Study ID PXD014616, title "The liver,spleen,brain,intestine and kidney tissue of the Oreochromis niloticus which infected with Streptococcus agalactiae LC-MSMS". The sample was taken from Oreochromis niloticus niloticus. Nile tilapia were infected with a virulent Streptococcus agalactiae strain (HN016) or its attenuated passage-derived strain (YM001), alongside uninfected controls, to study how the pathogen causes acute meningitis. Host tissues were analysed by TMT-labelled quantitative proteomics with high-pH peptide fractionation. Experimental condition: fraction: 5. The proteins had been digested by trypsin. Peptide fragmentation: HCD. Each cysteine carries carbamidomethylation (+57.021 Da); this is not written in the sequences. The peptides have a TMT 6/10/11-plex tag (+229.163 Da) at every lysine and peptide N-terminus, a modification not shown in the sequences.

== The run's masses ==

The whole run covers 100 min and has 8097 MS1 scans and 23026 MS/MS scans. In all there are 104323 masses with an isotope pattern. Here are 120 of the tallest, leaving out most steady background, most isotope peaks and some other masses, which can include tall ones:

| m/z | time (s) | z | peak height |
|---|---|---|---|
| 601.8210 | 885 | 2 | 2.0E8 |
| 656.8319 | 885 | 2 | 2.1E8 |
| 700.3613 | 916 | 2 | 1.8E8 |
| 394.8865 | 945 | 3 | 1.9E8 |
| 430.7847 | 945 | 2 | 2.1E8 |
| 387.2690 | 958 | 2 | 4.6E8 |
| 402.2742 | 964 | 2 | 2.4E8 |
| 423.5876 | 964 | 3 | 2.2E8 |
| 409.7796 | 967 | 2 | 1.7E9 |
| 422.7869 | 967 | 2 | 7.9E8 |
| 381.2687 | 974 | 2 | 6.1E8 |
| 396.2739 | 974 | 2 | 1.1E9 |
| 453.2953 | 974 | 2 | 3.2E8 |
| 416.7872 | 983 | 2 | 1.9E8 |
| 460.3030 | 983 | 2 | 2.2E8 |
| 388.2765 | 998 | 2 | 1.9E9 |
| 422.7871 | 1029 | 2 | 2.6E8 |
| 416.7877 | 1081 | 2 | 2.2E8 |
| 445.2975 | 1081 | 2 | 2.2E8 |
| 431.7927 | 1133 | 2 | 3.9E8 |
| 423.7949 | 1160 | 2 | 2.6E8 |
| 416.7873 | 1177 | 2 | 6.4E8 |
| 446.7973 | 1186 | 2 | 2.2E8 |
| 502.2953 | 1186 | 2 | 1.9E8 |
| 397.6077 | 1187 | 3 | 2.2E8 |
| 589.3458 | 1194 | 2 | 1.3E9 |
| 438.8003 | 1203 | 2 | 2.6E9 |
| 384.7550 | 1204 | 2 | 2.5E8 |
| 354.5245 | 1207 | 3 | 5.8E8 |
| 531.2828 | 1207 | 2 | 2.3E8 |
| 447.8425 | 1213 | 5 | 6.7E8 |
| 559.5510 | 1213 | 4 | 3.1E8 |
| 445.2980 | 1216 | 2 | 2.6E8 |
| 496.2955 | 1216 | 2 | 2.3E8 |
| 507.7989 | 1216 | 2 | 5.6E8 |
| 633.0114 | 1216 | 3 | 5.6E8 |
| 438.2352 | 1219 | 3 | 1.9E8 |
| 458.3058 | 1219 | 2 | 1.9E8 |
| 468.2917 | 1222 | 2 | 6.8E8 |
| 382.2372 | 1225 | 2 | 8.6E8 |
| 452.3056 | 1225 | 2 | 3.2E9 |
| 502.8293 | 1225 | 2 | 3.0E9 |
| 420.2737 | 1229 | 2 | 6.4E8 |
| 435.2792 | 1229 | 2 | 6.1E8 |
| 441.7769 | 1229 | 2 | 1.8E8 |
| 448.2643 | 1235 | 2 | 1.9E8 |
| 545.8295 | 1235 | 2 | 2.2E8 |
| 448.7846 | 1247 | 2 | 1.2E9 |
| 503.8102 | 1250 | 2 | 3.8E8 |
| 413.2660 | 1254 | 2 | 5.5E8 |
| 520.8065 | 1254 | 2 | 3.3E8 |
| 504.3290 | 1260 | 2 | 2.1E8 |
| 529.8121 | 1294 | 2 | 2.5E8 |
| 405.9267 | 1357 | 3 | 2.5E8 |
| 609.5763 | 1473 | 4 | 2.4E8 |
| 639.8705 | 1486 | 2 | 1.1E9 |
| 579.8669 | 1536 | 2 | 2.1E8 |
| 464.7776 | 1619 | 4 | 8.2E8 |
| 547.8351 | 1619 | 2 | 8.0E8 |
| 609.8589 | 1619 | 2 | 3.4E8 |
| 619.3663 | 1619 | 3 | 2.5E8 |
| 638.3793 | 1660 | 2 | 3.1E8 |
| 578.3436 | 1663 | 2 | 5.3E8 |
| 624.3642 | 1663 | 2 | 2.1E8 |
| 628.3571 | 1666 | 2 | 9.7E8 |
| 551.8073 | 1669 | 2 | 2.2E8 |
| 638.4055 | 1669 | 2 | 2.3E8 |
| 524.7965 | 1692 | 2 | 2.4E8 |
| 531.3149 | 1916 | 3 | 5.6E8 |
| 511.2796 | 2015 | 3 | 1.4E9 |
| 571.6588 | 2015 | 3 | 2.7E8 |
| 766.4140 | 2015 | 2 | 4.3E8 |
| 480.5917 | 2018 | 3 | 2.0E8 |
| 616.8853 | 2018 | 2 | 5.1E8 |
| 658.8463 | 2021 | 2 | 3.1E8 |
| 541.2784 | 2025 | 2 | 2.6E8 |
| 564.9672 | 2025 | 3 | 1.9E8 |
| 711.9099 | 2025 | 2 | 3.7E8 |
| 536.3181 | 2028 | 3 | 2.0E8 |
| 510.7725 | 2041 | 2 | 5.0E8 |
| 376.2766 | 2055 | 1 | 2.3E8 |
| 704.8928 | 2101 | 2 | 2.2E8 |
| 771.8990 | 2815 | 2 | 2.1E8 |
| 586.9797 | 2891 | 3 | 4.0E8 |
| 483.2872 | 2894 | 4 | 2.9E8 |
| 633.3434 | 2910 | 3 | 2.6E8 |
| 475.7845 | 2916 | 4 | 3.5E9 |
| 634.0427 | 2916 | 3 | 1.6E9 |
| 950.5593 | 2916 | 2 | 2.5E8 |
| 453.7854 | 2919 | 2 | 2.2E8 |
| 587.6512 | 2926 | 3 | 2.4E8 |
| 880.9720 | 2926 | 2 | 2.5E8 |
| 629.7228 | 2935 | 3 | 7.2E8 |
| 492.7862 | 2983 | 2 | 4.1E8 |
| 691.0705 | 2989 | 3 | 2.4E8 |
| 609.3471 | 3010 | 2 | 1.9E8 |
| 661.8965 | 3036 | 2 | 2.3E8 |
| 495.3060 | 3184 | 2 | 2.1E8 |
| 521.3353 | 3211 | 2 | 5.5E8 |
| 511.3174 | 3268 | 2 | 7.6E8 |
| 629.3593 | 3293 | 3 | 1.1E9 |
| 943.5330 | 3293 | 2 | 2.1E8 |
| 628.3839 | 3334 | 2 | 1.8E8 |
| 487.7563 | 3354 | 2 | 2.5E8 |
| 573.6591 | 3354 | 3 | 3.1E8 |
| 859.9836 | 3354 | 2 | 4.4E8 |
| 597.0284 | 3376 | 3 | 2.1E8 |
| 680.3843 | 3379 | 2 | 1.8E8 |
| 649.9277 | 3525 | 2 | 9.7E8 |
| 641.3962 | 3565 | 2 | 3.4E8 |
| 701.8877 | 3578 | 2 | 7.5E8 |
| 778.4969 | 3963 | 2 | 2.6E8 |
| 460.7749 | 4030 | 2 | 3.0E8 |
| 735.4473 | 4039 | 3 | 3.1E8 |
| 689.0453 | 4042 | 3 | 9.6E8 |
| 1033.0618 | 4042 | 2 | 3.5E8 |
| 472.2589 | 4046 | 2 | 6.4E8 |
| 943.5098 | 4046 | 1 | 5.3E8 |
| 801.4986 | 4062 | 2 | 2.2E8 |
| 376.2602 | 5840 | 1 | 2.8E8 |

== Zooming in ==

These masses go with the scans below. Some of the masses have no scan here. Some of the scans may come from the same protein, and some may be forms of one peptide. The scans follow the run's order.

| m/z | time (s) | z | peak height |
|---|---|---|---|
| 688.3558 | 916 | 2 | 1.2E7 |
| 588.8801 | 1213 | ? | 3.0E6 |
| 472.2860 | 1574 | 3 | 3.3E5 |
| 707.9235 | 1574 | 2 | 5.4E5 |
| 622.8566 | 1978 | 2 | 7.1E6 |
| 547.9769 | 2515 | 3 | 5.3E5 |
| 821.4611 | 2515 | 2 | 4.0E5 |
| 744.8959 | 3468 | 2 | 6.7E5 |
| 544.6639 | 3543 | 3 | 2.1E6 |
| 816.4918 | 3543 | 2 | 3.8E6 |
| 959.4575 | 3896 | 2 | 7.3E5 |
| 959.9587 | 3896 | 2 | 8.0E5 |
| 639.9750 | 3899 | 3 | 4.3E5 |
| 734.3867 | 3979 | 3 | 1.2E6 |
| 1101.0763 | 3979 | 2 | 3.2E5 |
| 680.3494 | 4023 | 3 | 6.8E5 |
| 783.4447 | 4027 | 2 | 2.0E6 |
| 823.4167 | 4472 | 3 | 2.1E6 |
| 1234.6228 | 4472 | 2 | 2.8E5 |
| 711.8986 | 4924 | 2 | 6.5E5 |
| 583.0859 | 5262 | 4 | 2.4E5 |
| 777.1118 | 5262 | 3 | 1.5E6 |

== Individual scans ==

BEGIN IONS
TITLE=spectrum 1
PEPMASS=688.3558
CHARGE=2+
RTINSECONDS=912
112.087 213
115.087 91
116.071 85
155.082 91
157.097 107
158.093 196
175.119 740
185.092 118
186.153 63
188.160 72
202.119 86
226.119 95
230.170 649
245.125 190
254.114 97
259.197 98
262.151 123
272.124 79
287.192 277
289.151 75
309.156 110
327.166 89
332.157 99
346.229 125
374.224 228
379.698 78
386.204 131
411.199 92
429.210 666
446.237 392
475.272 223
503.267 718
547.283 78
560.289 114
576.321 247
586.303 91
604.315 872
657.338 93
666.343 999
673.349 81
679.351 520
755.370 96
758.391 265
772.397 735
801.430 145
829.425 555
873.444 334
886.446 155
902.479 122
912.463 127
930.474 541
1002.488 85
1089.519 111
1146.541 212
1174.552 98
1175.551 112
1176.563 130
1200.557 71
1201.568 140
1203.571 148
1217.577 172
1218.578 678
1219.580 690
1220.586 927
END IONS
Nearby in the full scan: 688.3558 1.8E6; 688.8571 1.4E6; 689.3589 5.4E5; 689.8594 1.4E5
Suggested sequence: GSETPGATPSSR
Reliability: confident
Fragment annotation:
m/z 112.087: R-NH3 immonium
m/z 155.082: int. PG
m/z 157.097: int. PS-CO
m/z 158.093: y1-NH3
m/z 175.119: y1
m/z 185.092: int. PS
m/z 226.119: int. PGA
m/z 230.170: cleaved tag
m/z 245.125: y2-NH3
m/z 254.114: int. PSS-H2O
m/z 259.197: a1
m/z 262.151: y2
m/z 272.124: int. PSS
m/z 287.192: b1
m/z 327.166: int. TPGA
m/z 332.157: y3-NH3
m/z 346.229: a2
m/z 374.224: b2
m/z 429.210: y4-NH3
m/z 446.237: y4
m/z 475.272: a3
m/z 503.267: b3
m/z 547.283: y5
m/z 576.321: a4
m/z 586.303: b4-H2O
m/z 604.315: b4
m/z 657.338: y7-H2O
m/z 679.351: p-H2O 2+
m/z 755.370: y8-NH3
m/z 758.391: b6
m/z 772.397: y8
m/z 801.430: a7
m/z 829.425: b7
m/z 873.444: y9
m/z 902.479: a8
m/z 912.463: b8-H2O
m/z 930.474: b8
m/z 1002.488: y10
m/z 1089.519: y11

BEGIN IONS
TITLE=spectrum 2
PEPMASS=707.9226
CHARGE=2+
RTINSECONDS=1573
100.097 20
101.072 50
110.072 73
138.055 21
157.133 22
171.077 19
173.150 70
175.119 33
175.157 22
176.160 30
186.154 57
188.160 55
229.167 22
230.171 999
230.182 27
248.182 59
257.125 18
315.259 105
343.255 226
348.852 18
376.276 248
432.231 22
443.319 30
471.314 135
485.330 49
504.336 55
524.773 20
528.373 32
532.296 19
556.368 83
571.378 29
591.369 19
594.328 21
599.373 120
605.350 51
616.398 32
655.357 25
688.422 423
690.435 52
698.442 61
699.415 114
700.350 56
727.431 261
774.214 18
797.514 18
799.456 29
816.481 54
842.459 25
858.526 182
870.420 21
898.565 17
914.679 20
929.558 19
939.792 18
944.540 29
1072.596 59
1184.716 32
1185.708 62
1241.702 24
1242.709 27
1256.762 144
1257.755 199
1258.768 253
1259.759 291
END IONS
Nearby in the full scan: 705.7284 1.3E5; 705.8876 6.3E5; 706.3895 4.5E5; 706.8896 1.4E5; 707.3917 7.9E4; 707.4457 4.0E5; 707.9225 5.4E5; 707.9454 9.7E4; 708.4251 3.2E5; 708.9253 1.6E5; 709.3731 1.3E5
Suggested sequence: LQQQPSQK
Reliability: confident
Fragment annotation:
m/z 101.072: Q immonium
m/z 230.171: cleaved tag
m/z 315.259: a1
m/z 343.255: b1
m/z 376.276: y1
m/z 443.319: a2
m/z 471.314: b2
m/z 504.336: y2
m/z 571.378: a3
m/z 591.369: y3
m/z 599.373: b3
m/z 688.422: y4
m/z 699.415: p-NH3 2+
m/z 727.431: b4
m/z 799.456: y5-NH3
m/z 816.481: y5
m/z 944.540: y6
m/z 1072.596: y7

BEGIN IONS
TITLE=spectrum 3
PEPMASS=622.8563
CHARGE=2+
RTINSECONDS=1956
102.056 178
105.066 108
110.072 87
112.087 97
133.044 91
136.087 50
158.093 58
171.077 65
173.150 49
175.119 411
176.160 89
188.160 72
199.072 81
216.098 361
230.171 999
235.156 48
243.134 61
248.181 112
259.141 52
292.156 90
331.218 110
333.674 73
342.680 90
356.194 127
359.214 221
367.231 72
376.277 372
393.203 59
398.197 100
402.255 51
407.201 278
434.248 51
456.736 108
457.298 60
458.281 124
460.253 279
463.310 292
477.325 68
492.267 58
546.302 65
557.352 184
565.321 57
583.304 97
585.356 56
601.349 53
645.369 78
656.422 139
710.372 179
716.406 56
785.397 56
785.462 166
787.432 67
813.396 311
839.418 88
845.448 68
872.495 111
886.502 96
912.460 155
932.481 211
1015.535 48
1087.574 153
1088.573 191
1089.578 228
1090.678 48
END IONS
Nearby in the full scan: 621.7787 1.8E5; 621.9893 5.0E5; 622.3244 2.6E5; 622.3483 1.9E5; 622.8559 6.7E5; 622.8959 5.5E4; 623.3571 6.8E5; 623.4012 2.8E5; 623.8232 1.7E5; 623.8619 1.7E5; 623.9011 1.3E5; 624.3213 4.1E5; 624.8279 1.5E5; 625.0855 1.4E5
Suggested sequence: EVVVESPTR
Reliability: confident
Fragment annotation:
m/z 102.056: E immonium
m/z 112.087: R-NH3 immonium
m/z 158.093: y1-NH3
m/z 175.119: y1
m/z 230.171: cleaved tag
m/z 259.141: y2-NH3
m/z 331.218: a1
m/z 356.194: y3-NH3
m/z 359.214: b1
m/z 458.281: b2
m/z 460.253: y4
m/z 557.352: b3
m/z 656.422: b4
m/z 785.462: b5
m/z 787.432: y7
m/z 872.495: b6
m/z 886.502: y8

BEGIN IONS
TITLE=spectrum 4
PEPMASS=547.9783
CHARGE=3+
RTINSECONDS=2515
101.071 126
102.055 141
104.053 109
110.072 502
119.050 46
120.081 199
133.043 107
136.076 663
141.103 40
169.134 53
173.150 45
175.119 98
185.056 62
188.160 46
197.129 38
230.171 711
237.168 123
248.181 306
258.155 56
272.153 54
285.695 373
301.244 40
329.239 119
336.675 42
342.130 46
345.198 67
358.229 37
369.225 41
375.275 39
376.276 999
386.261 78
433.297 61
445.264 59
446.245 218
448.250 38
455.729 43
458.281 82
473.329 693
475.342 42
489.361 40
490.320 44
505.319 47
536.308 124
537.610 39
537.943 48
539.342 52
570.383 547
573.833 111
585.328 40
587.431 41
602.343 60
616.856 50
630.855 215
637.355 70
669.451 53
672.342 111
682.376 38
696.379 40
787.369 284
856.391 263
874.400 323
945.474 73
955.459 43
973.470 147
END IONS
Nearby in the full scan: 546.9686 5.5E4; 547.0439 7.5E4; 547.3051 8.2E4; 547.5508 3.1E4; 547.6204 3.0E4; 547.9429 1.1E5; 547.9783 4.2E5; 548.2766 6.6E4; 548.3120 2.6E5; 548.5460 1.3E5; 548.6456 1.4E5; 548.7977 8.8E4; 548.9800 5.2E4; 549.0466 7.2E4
Suggested sequence: DTPEDSVVPPK
Reliability: confident
Fragment annotation:
m/z 102.055: E immonium
m/z 169.134: int. VP-CO
m/z 197.129: int. VP
m/z 230.171: cleaved tag
m/z 237.168: y2 2+
m/z 285.695: y3 2+
m/z 342.130: int. PED
m/z 345.198: b1
m/z 376.276: y1
m/z 446.245: b2
m/z 473.329: y2
m/z 570.383: y3
m/z 669.451: y4
m/z 672.342: b4
m/z 787.369: b5
m/z 856.391: b6-H2O
m/z 874.400: b6
m/z 945.474: a7
m/z 955.459: b7-H2O
m/z 973.470: b7

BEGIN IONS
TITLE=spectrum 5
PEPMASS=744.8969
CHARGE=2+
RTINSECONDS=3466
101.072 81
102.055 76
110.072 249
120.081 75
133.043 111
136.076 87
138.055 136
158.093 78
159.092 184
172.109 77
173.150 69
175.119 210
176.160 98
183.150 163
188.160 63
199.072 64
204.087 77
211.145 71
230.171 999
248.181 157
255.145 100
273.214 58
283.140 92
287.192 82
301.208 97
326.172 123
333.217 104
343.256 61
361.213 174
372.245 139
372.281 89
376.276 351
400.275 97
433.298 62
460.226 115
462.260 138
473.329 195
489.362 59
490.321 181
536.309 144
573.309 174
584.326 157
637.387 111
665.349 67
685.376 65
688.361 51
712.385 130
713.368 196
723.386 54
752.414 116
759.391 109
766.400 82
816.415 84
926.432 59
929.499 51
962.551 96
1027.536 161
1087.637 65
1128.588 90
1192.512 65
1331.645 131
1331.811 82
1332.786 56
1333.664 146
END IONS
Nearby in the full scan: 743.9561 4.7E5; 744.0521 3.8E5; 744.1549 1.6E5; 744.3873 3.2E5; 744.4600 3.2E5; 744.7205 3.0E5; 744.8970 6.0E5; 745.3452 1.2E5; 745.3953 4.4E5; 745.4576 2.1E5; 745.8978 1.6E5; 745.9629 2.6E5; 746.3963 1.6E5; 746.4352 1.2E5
Suggested sequence: MTPEQLQAWR
Reliability: confident
Fragment annotation:
m/z 101.072: Q immonium
m/z 102.055: E immonium
m/z 158.093: y1-NH3
m/z 159.092: W immonium
m/z 175.119: y1
m/z 230.171: cleaved tag
m/z 333.217: a1
m/z 361.213: b1
m/z 462.260: b2
m/z 688.361: b4
m/z 816.415: b5
m/z 929.499: b6
m/z 1027.536: y8
m/z 1128.588: b8

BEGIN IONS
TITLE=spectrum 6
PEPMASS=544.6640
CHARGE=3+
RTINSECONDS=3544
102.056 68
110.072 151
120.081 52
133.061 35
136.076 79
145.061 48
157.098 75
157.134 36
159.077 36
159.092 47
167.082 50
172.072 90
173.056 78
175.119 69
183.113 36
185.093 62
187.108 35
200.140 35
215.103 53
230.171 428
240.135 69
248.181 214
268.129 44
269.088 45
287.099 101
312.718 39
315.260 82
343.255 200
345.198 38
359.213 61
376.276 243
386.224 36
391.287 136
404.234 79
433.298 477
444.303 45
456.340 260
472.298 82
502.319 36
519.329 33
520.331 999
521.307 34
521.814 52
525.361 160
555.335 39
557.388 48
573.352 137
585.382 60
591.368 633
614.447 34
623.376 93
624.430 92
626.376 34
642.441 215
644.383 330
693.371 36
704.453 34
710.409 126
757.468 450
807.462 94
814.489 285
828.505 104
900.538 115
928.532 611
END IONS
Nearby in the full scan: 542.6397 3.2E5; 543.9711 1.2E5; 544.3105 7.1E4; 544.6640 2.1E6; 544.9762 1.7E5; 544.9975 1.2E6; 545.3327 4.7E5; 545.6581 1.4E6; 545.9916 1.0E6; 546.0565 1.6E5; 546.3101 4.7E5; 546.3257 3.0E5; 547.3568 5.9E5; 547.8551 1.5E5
Suggested sequence: IISVDGNLASGK
Reliability: confident
Fragment annotation:
m/z 145.061: int. SG
m/z 159.077: int. AS
m/z 172.072: int. GN
m/z 173.056: int. DG
m/z 187.108: int. SV
m/z 215.103: int. VD
m/z 230.171: cleaved tag
m/z 287.099: int. DGN
m/z 315.260: a1
m/z 343.255: b1
m/z 376.276: y1
m/z 433.298: y2
m/z 456.340: b2
m/z 502.319: y3-H2O
m/z 520.331: y3
m/z 525.361: b3-H2O
m/z 573.352: y4-H2O
m/z 591.368: y4
m/z 614.447: a4
m/z 624.430: b4-H2O
m/z 642.441: b4
m/z 704.453: y5
m/z 757.468: b5
m/z 814.489: b6
m/z 900.538: a7
m/z 928.532: b7

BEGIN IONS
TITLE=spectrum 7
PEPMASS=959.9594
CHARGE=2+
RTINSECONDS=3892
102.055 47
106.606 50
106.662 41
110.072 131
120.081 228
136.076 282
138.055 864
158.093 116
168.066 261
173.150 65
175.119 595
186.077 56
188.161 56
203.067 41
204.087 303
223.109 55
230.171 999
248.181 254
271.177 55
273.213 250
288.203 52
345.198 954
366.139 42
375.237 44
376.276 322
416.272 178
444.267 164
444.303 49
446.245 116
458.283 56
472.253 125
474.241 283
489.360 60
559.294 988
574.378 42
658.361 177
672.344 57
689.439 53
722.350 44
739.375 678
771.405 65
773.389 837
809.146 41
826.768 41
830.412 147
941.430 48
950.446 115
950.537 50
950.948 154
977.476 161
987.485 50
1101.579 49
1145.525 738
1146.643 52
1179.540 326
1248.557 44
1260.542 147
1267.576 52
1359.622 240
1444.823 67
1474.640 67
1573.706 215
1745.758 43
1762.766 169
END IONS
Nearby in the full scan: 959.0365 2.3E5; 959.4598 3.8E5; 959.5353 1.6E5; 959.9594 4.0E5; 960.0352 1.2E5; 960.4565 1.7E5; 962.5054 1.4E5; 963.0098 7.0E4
Suggested sequence: DVDVN(deam)GFSDSYNSLR as its M+1 isotope
Reliability: fairly confident
Fragment annotation:
m/z 120.081: F immonium
m/z 136.076: Y immonium
m/z 158.093: y1-NH3
m/z 175.119: y1
m/z 203.067: int. SD
m/z 230.171: cleaved tag
m/z 271.177: y2-NH3
m/z 288.203: y2
m/z 345.198: b1
m/z 375.237: y3
m/z 416.272: a2
m/z 444.267: b2
m/z 472.253: y4-NH3
m/z 559.294: b3
m/z 658.361: b4
m/z 722.350: y6-NH3
m/z 739.375: y6
m/z 773.389: b5
m/z 830.412: b6
m/z 941.430: y8
m/z 950.446: p-H2O 2+
m/z 950.948: p-NH3 2+
m/z 977.476: b7
m/z 1145.525: y10
m/z 1179.540: b9
m/z 1248.557: b10-H2O
m/z 1260.542: y11
m/z 1359.622: y12
m/z 1474.640: y13
m/z 1573.706: y14

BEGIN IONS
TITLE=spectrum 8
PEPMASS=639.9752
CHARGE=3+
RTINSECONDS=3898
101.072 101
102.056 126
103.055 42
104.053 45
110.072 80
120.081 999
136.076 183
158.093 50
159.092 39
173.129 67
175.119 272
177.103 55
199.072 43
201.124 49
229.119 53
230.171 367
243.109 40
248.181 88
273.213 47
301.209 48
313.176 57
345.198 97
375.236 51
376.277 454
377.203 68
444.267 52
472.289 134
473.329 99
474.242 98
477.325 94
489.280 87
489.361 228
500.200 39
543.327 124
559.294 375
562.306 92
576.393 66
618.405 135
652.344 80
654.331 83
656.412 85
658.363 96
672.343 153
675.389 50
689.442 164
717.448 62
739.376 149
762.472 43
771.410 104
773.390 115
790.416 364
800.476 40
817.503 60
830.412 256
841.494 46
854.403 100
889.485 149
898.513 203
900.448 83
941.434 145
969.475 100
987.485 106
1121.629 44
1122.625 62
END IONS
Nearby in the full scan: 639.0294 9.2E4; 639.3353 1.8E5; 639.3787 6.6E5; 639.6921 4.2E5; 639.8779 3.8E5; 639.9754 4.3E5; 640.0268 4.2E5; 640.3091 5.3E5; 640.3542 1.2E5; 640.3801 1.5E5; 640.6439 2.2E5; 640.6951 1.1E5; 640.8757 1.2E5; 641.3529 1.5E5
Suggested sequence: DVDVN(deam)GFSDSYNSLR
Reliability: fairly confident
Fragment annotation:
m/z 120.081: F immonium
m/z 136.076: Y immonium
m/z 158.093: y1-NH3
m/z 175.119: y1
m/z 230.171: cleaved tag
m/z 345.198: b1
m/z 375.236: y3
m/z 444.267: b2
m/z 489.280: y4
m/z 559.294: b3
m/z 652.344: y5
m/z 658.363: b4
m/z 739.376: y6
m/z 773.390: b5
m/z 830.412: b6
m/z 854.403: y7
m/z 941.434: y8

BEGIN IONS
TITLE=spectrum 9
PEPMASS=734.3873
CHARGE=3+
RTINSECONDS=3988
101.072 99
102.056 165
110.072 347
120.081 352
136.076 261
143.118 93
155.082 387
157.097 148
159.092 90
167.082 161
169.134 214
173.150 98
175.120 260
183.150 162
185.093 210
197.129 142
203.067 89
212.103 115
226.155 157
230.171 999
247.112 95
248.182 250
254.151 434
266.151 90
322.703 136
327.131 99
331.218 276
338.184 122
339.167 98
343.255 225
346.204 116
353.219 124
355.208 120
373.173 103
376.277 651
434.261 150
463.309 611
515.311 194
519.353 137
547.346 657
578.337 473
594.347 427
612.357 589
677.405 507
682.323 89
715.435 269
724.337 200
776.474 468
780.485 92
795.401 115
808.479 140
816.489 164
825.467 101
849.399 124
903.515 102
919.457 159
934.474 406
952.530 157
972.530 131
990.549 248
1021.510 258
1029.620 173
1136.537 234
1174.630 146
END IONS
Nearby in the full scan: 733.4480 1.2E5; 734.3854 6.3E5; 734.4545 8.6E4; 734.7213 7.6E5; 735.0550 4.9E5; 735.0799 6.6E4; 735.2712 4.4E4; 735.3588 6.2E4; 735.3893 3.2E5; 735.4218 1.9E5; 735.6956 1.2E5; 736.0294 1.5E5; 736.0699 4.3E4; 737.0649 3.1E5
Suggested sequence: TPPSPVSGLDSPLSNSFNR
Reliability: confident
Fragment annotation:
m/z 120.081: F immonium
m/z 175.120: y1
m/z 230.171: cleaved tag
m/z 331.218: b1
m/z 373.173: int. SGLD
m/z 594.347: b4-H2O
m/z 612.357: b4
m/z 724.337: y6
m/z 780.485: a6
m/z 795.401: y15 2+
m/z 808.479: b6
m/z 934.474: y8
m/z 952.530: b8
m/z 1021.510: y9
m/z 1136.537: y10

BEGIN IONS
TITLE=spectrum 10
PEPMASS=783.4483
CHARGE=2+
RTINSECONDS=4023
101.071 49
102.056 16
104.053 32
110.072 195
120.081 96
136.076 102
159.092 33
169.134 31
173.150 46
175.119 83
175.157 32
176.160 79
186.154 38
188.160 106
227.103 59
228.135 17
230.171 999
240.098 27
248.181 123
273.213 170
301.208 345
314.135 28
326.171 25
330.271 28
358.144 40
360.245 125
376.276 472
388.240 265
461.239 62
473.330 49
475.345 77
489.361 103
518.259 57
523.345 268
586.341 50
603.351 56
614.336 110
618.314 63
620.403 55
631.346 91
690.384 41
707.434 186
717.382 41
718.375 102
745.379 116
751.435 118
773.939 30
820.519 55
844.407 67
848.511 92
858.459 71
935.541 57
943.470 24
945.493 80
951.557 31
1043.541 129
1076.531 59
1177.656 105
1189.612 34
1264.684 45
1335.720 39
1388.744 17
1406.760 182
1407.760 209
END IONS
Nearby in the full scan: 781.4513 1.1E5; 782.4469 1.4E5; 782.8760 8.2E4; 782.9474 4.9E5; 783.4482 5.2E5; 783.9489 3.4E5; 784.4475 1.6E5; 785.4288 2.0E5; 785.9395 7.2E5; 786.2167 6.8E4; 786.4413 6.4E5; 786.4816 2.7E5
Suggested sequence: ASPEMISMLK as its M+1 isotope
Reliability: fairly confident
Fragment annotation:
m/z 102.056: E immonium
m/z 104.053: M immonium
m/z 230.171: cleaved tag
m/z 273.213: a1
m/z 301.208: b1
m/z 314.135: int. SPE
m/z 358.144: int. PEM
m/z 360.245: a2
m/z 376.276: y1
m/z 388.240: b2
m/z 489.361: y2
m/z 586.341: a4
m/z 614.336: b4
m/z 620.403: y3
m/z 707.434: y4
m/z 717.382: a5
m/z 745.379: b5
m/z 773.939: p-H2O 2+
m/z 820.519: y5
m/z 858.459: b6
m/z 945.493: b7
m/z 951.557: y6
m/z 1076.531: b8
m/z 1177.656: y8
m/z 1189.612: b9
m/z 1264.684: y9
Looks chimeric with: ACGLSPLDFK/2 at m/z 783.44, with b2 461.239, b3 518.259, y2 523.345, b4 631.346, b5 718.375, y5 848.511, y6 935.541, b8 1043.541

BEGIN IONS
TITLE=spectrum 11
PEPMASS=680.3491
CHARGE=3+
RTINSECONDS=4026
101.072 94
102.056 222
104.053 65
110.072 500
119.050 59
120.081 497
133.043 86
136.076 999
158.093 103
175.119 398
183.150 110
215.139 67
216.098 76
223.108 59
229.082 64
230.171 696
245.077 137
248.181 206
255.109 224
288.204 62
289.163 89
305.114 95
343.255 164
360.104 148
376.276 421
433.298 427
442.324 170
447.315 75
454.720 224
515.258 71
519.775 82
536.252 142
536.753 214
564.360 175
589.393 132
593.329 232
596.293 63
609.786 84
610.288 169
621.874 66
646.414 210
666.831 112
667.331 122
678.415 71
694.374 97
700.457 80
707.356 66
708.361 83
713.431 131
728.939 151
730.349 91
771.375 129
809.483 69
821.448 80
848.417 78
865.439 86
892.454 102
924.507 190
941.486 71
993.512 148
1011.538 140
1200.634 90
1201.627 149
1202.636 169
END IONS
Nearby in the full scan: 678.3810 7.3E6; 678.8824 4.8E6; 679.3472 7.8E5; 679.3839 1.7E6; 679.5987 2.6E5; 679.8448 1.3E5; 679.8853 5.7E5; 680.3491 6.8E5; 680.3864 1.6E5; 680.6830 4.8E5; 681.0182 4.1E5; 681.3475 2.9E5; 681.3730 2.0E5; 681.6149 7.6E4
Suggested sequence: LVFGYDSYGNTCGK
Reliability: confident
Fragment annotation:
m/z 120.081: F immonium
m/z 133.043: C(cam) immonium
m/z 136.076: Y immonium
m/z 230.171: cleaved tag
m/z 343.255: b1
m/z 376.276: y1
m/z 433.298: y2
m/z 442.324: b2
m/z 589.393: b3
m/z 593.329: y3
m/z 646.414: b4
m/z 694.374: y4
m/z 809.483: b5
m/z 848.417: y6-NH3
m/z 865.439: y6
m/z 924.507: b6
m/z 1011.538: b7

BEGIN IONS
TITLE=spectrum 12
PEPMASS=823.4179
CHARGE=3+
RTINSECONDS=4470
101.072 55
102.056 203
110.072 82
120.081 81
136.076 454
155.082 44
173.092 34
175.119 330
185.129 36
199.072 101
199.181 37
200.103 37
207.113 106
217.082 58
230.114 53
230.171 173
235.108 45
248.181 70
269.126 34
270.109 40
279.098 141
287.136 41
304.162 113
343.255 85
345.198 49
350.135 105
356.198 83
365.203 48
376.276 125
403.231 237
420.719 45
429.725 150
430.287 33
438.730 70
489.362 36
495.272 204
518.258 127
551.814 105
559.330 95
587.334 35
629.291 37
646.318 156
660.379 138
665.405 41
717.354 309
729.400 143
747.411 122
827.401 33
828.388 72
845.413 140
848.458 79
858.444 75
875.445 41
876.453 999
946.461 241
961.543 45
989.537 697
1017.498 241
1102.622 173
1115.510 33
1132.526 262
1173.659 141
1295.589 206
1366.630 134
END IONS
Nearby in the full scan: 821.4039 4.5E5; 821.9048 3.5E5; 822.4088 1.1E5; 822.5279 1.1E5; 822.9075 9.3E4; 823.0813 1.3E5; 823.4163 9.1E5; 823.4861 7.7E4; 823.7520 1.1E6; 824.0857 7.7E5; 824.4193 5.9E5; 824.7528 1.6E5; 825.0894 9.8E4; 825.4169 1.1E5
Suggested sequence: ISETSELLAYDATQAQDVER
Reliability: confident
Fragment annotation:
m/z 101.072: Q immonium
m/z 102.056: E immonium
m/z 136.076: Y immonium
m/z 155.082: int. AT-H2O
m/z 173.092: int. AT
m/z 175.119: y1
m/z 185.129: int. LA
m/z 199.072: int. SE-H2O
m/z 200.103: int. QA
m/z 207.113: int. AY-CO
m/z 217.082: int. SE
m/z 230.114: int. TQ
m/z 230.171: cleaved tag
m/z 235.108: int. AY
m/z 279.098: int. YD
m/z 287.136: y2-NH3
m/z 304.162: y2
m/z 343.255: b1
m/z 350.135: int. AYD
m/z 403.231: y3
m/z 430.287: b2
m/z 518.258: y4
m/z 559.330: b3
m/z 629.291: y5-NH3
m/z 646.318: y5
m/z 660.379: b4
m/z 717.354: y6
m/z 729.400: b5-H2O
m/z 747.411: b5
m/z 827.401: y7-H2O
m/z 828.388: y7-NH3
m/z 845.413: y7
m/z 848.458: a6
m/z 858.444: b6-H2O
m/z 876.453: b6
m/z 946.461: y8
m/z 961.543: a7
m/z 989.537: b7
m/z 1017.498: y9
m/z 1102.622: b8
m/z 1132.526: y10
m/z 1173.659: b9
m/z 1295.589: y11
m/z 1366.630: y12

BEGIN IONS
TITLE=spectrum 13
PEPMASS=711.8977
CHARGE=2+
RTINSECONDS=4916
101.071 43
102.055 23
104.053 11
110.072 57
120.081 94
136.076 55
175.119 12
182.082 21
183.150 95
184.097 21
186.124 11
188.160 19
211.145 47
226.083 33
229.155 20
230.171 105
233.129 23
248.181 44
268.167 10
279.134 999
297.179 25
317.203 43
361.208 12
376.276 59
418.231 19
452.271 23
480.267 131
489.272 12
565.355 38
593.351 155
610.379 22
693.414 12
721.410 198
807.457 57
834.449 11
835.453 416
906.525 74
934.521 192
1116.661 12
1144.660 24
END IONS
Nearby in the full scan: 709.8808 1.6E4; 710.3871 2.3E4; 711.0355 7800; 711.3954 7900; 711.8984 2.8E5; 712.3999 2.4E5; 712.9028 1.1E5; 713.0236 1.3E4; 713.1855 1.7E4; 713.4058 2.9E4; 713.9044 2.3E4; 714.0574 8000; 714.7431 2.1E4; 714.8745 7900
Suggested sequence: SYLQNVPLPY
Reliability: confident
Fragment annotation:
m/z 101.071: Q immonium
m/z 136.076: Y immonium
m/z 182.082: y1
m/z 183.150: int. PL-CO
m/z 211.145: int. PL
m/z 230.171: cleaved tag
m/z 279.134: y2
m/z 317.203: b1
m/z 452.271: a2
m/z 480.267: b2
m/z 489.272: y4
m/z 565.355: a3
m/z 593.351: b3
m/z 693.414: a4
m/z 721.410: b4
m/z 807.457: a5
m/z 835.453: b5
m/z 906.525: a6
m/z 934.521: b6
m/z 1116.661: a8
m/z 1144.660: b8

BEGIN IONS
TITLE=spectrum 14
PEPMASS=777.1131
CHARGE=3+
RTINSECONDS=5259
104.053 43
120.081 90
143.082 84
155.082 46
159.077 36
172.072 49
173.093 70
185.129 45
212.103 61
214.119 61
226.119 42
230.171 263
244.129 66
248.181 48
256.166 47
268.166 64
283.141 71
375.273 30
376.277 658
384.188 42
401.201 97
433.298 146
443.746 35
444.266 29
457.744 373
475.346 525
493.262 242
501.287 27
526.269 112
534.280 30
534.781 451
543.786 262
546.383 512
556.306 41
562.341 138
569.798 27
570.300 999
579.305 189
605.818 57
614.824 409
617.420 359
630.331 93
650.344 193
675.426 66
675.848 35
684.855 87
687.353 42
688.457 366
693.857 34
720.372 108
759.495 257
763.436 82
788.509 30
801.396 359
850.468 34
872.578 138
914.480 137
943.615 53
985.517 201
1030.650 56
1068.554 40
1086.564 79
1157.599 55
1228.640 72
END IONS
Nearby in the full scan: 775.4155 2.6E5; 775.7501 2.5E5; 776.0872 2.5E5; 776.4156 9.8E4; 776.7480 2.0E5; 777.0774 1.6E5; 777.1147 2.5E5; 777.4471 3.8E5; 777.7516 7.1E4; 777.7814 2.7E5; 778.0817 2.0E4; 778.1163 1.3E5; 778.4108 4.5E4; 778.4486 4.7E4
Suggested sequence: DVGEGNLATAAASALAAAAVK
Reliability: confident
Fragment annotation:
m/z 143.082: int. AA
m/z 155.082: int. AT-H2O
m/z 159.077: int. AS
m/z 172.072: int. GN
m/z 173.093: int. AT
m/z 185.129: int. LA
m/z 214.119: int. AAA
m/z 226.119: int. ATA-H2O
m/z 230.171: cleaved tag
m/z 244.129: int. ATA
m/z 256.166: int. ALA
m/z 376.277: y1
m/z 444.266: b2
m/z 475.346: y2
m/z 501.287: b3
m/z 546.383: y3
m/z 617.420: y4
m/z 630.331: b4
m/z 687.353: b5
m/z 688.457: y5
m/z 759.495: y6
m/z 801.396: b6
m/z 872.578: y7
m/z 914.480: b7
m/z 943.615: y8
m/z 985.517: b8
m/z 1030.650: y9
m/z 1068.554: b9-H2O
m/z 1086.564: b9
m/z 1157.599: b10
m/z 1228.640: b11

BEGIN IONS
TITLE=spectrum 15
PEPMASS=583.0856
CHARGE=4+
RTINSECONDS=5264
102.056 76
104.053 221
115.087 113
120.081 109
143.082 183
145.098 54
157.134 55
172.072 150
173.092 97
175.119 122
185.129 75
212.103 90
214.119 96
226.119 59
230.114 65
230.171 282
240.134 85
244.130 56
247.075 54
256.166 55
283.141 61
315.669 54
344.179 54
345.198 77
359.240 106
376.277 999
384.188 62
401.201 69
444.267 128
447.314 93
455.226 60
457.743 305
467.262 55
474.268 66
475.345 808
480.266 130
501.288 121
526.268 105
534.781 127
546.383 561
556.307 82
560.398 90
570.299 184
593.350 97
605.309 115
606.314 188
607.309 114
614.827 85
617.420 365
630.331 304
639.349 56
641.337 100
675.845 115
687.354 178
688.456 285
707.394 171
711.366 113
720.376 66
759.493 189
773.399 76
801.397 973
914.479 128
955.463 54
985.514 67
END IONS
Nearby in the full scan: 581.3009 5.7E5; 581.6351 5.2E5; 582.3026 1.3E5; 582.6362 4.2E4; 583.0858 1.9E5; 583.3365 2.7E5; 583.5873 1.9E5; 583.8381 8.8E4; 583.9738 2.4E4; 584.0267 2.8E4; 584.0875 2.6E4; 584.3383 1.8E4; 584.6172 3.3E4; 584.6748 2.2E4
The same neutral mass as scan 14, at another charge and at about the same time. Recurring here: scan 14's b7, b8, y1, y2, y3, y4, y5 and y6.
Suggested sequence: DVGEGNLATAAASALAAAAVK
Reliability: confident
Fragment annotation:
m/z 102.056: E immonium
m/z 115.087: int. AA-CO
m/z 143.082: int. AA
m/z 145.098: int. AT-CO
m/z 157.134: int. LA-CO
m/z 172.072: int. GN
m/z 173.092: int. AT
m/z 185.129: int. LA
m/z 212.103: int. AAS-H2O
m/z 214.119: int. AAA
m/z 226.119: int. ATA-H2O
m/z 230.114: int. AAS
m/z 230.171: cleaved tag
m/z 244.130: int. ATA
m/z 256.166: int. ALA
m/z 345.198: b1
m/z 376.277: y1
m/z 444.267: b2
m/z 475.345: y2
m/z 501.288: b3
m/z 546.383: y3
m/z 617.420: y4
m/z 630.331: b4
m/z 687.354: b5
m/z 688.456: y5
m/z 759.493: y6
m/z 773.399: a6
m/z 801.397: b6
m/z 914.479: b7
m/z 985.514: b8

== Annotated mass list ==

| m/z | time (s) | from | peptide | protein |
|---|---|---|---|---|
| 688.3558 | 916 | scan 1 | GSETPGATPSSR | SF3B1 |
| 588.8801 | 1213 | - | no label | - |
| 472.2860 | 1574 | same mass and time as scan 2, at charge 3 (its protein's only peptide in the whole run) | LQQQPSQK | RAB3D (rests on one peptide) |
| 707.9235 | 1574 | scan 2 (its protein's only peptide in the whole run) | LQQQPSQK | RAB3D (rests on one peptide) |
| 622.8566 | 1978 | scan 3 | EVVVESPTR | NUP210 |
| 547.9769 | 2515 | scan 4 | DTPEDSVVPPK | SLK |
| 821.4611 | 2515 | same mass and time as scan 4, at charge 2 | DTPEDSVVPPK | SLK |
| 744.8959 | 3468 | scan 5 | MTPEQLQAWR | SF3B1 |
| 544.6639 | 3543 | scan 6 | IISVDGNLASGK | NDUFA10 |
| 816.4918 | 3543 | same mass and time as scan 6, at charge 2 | IISVDGNLASGK | NDUFA10 |
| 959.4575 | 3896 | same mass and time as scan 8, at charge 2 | DVDVN(deam)GFSDSYNSLR | NUP210 |
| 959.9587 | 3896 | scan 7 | DVDVN(deam)GFSDSYNSLR as its M+1 isotope | NUP210 |
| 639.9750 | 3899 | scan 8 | DVDVN(deam)GFSDSYNSLR | NUP210 |
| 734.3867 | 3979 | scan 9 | TPPSPVSGLDSPLSNSFNR | NUP210 |
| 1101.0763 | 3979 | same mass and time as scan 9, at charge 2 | TPPSPVSGLDSPLSNSFNR | NUP210 |
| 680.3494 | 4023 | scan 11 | LVFGYDSYGNTCGK | SLC44A1 |
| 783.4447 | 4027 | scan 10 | ASPEMISMLK as its M+1 isotope | - |
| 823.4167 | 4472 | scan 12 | ISETSELLAYDATQAQDVER | NDUFA10 |
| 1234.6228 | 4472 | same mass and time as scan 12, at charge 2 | ISETSELLAYDATQAQDVER | NDUFA10 |
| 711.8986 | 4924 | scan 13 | SYLQNVPLPY | NDUFA10 |
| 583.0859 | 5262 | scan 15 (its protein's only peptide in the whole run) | DVGEGNLATAAASALAAAAVK | SMARCC2 (rests on one peptide) |
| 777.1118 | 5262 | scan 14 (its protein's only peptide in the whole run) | DVGEGNLATAAASALAAAAVK | SMARCC2 (rests on one peptide) |

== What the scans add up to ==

- Scans 1 and 5: 2 peptides of Splicing factor 3B subunit 1 (SF3B1, I3K862). These scans cover residues 252-263 and 385-394 of its 1311 residues.
- Scans 3, 7, 8 and 9: 3 peptides of Nucleoporin 210 (NUP210, A0A669D7F8). These scans cover residues 163-177, 1546-1554 and 1846-1864 of its 1886 residues.
- Scans 6, 12 and 13: 3 peptides of NADH dehydrogenase [ubiquinone] 1 alpha subcomplex subunit 10, mitochondrial (NDUFA10, A0A669BYP2). These scans cover residues 59-70, 224-233 and 249-268 of its 399 residues.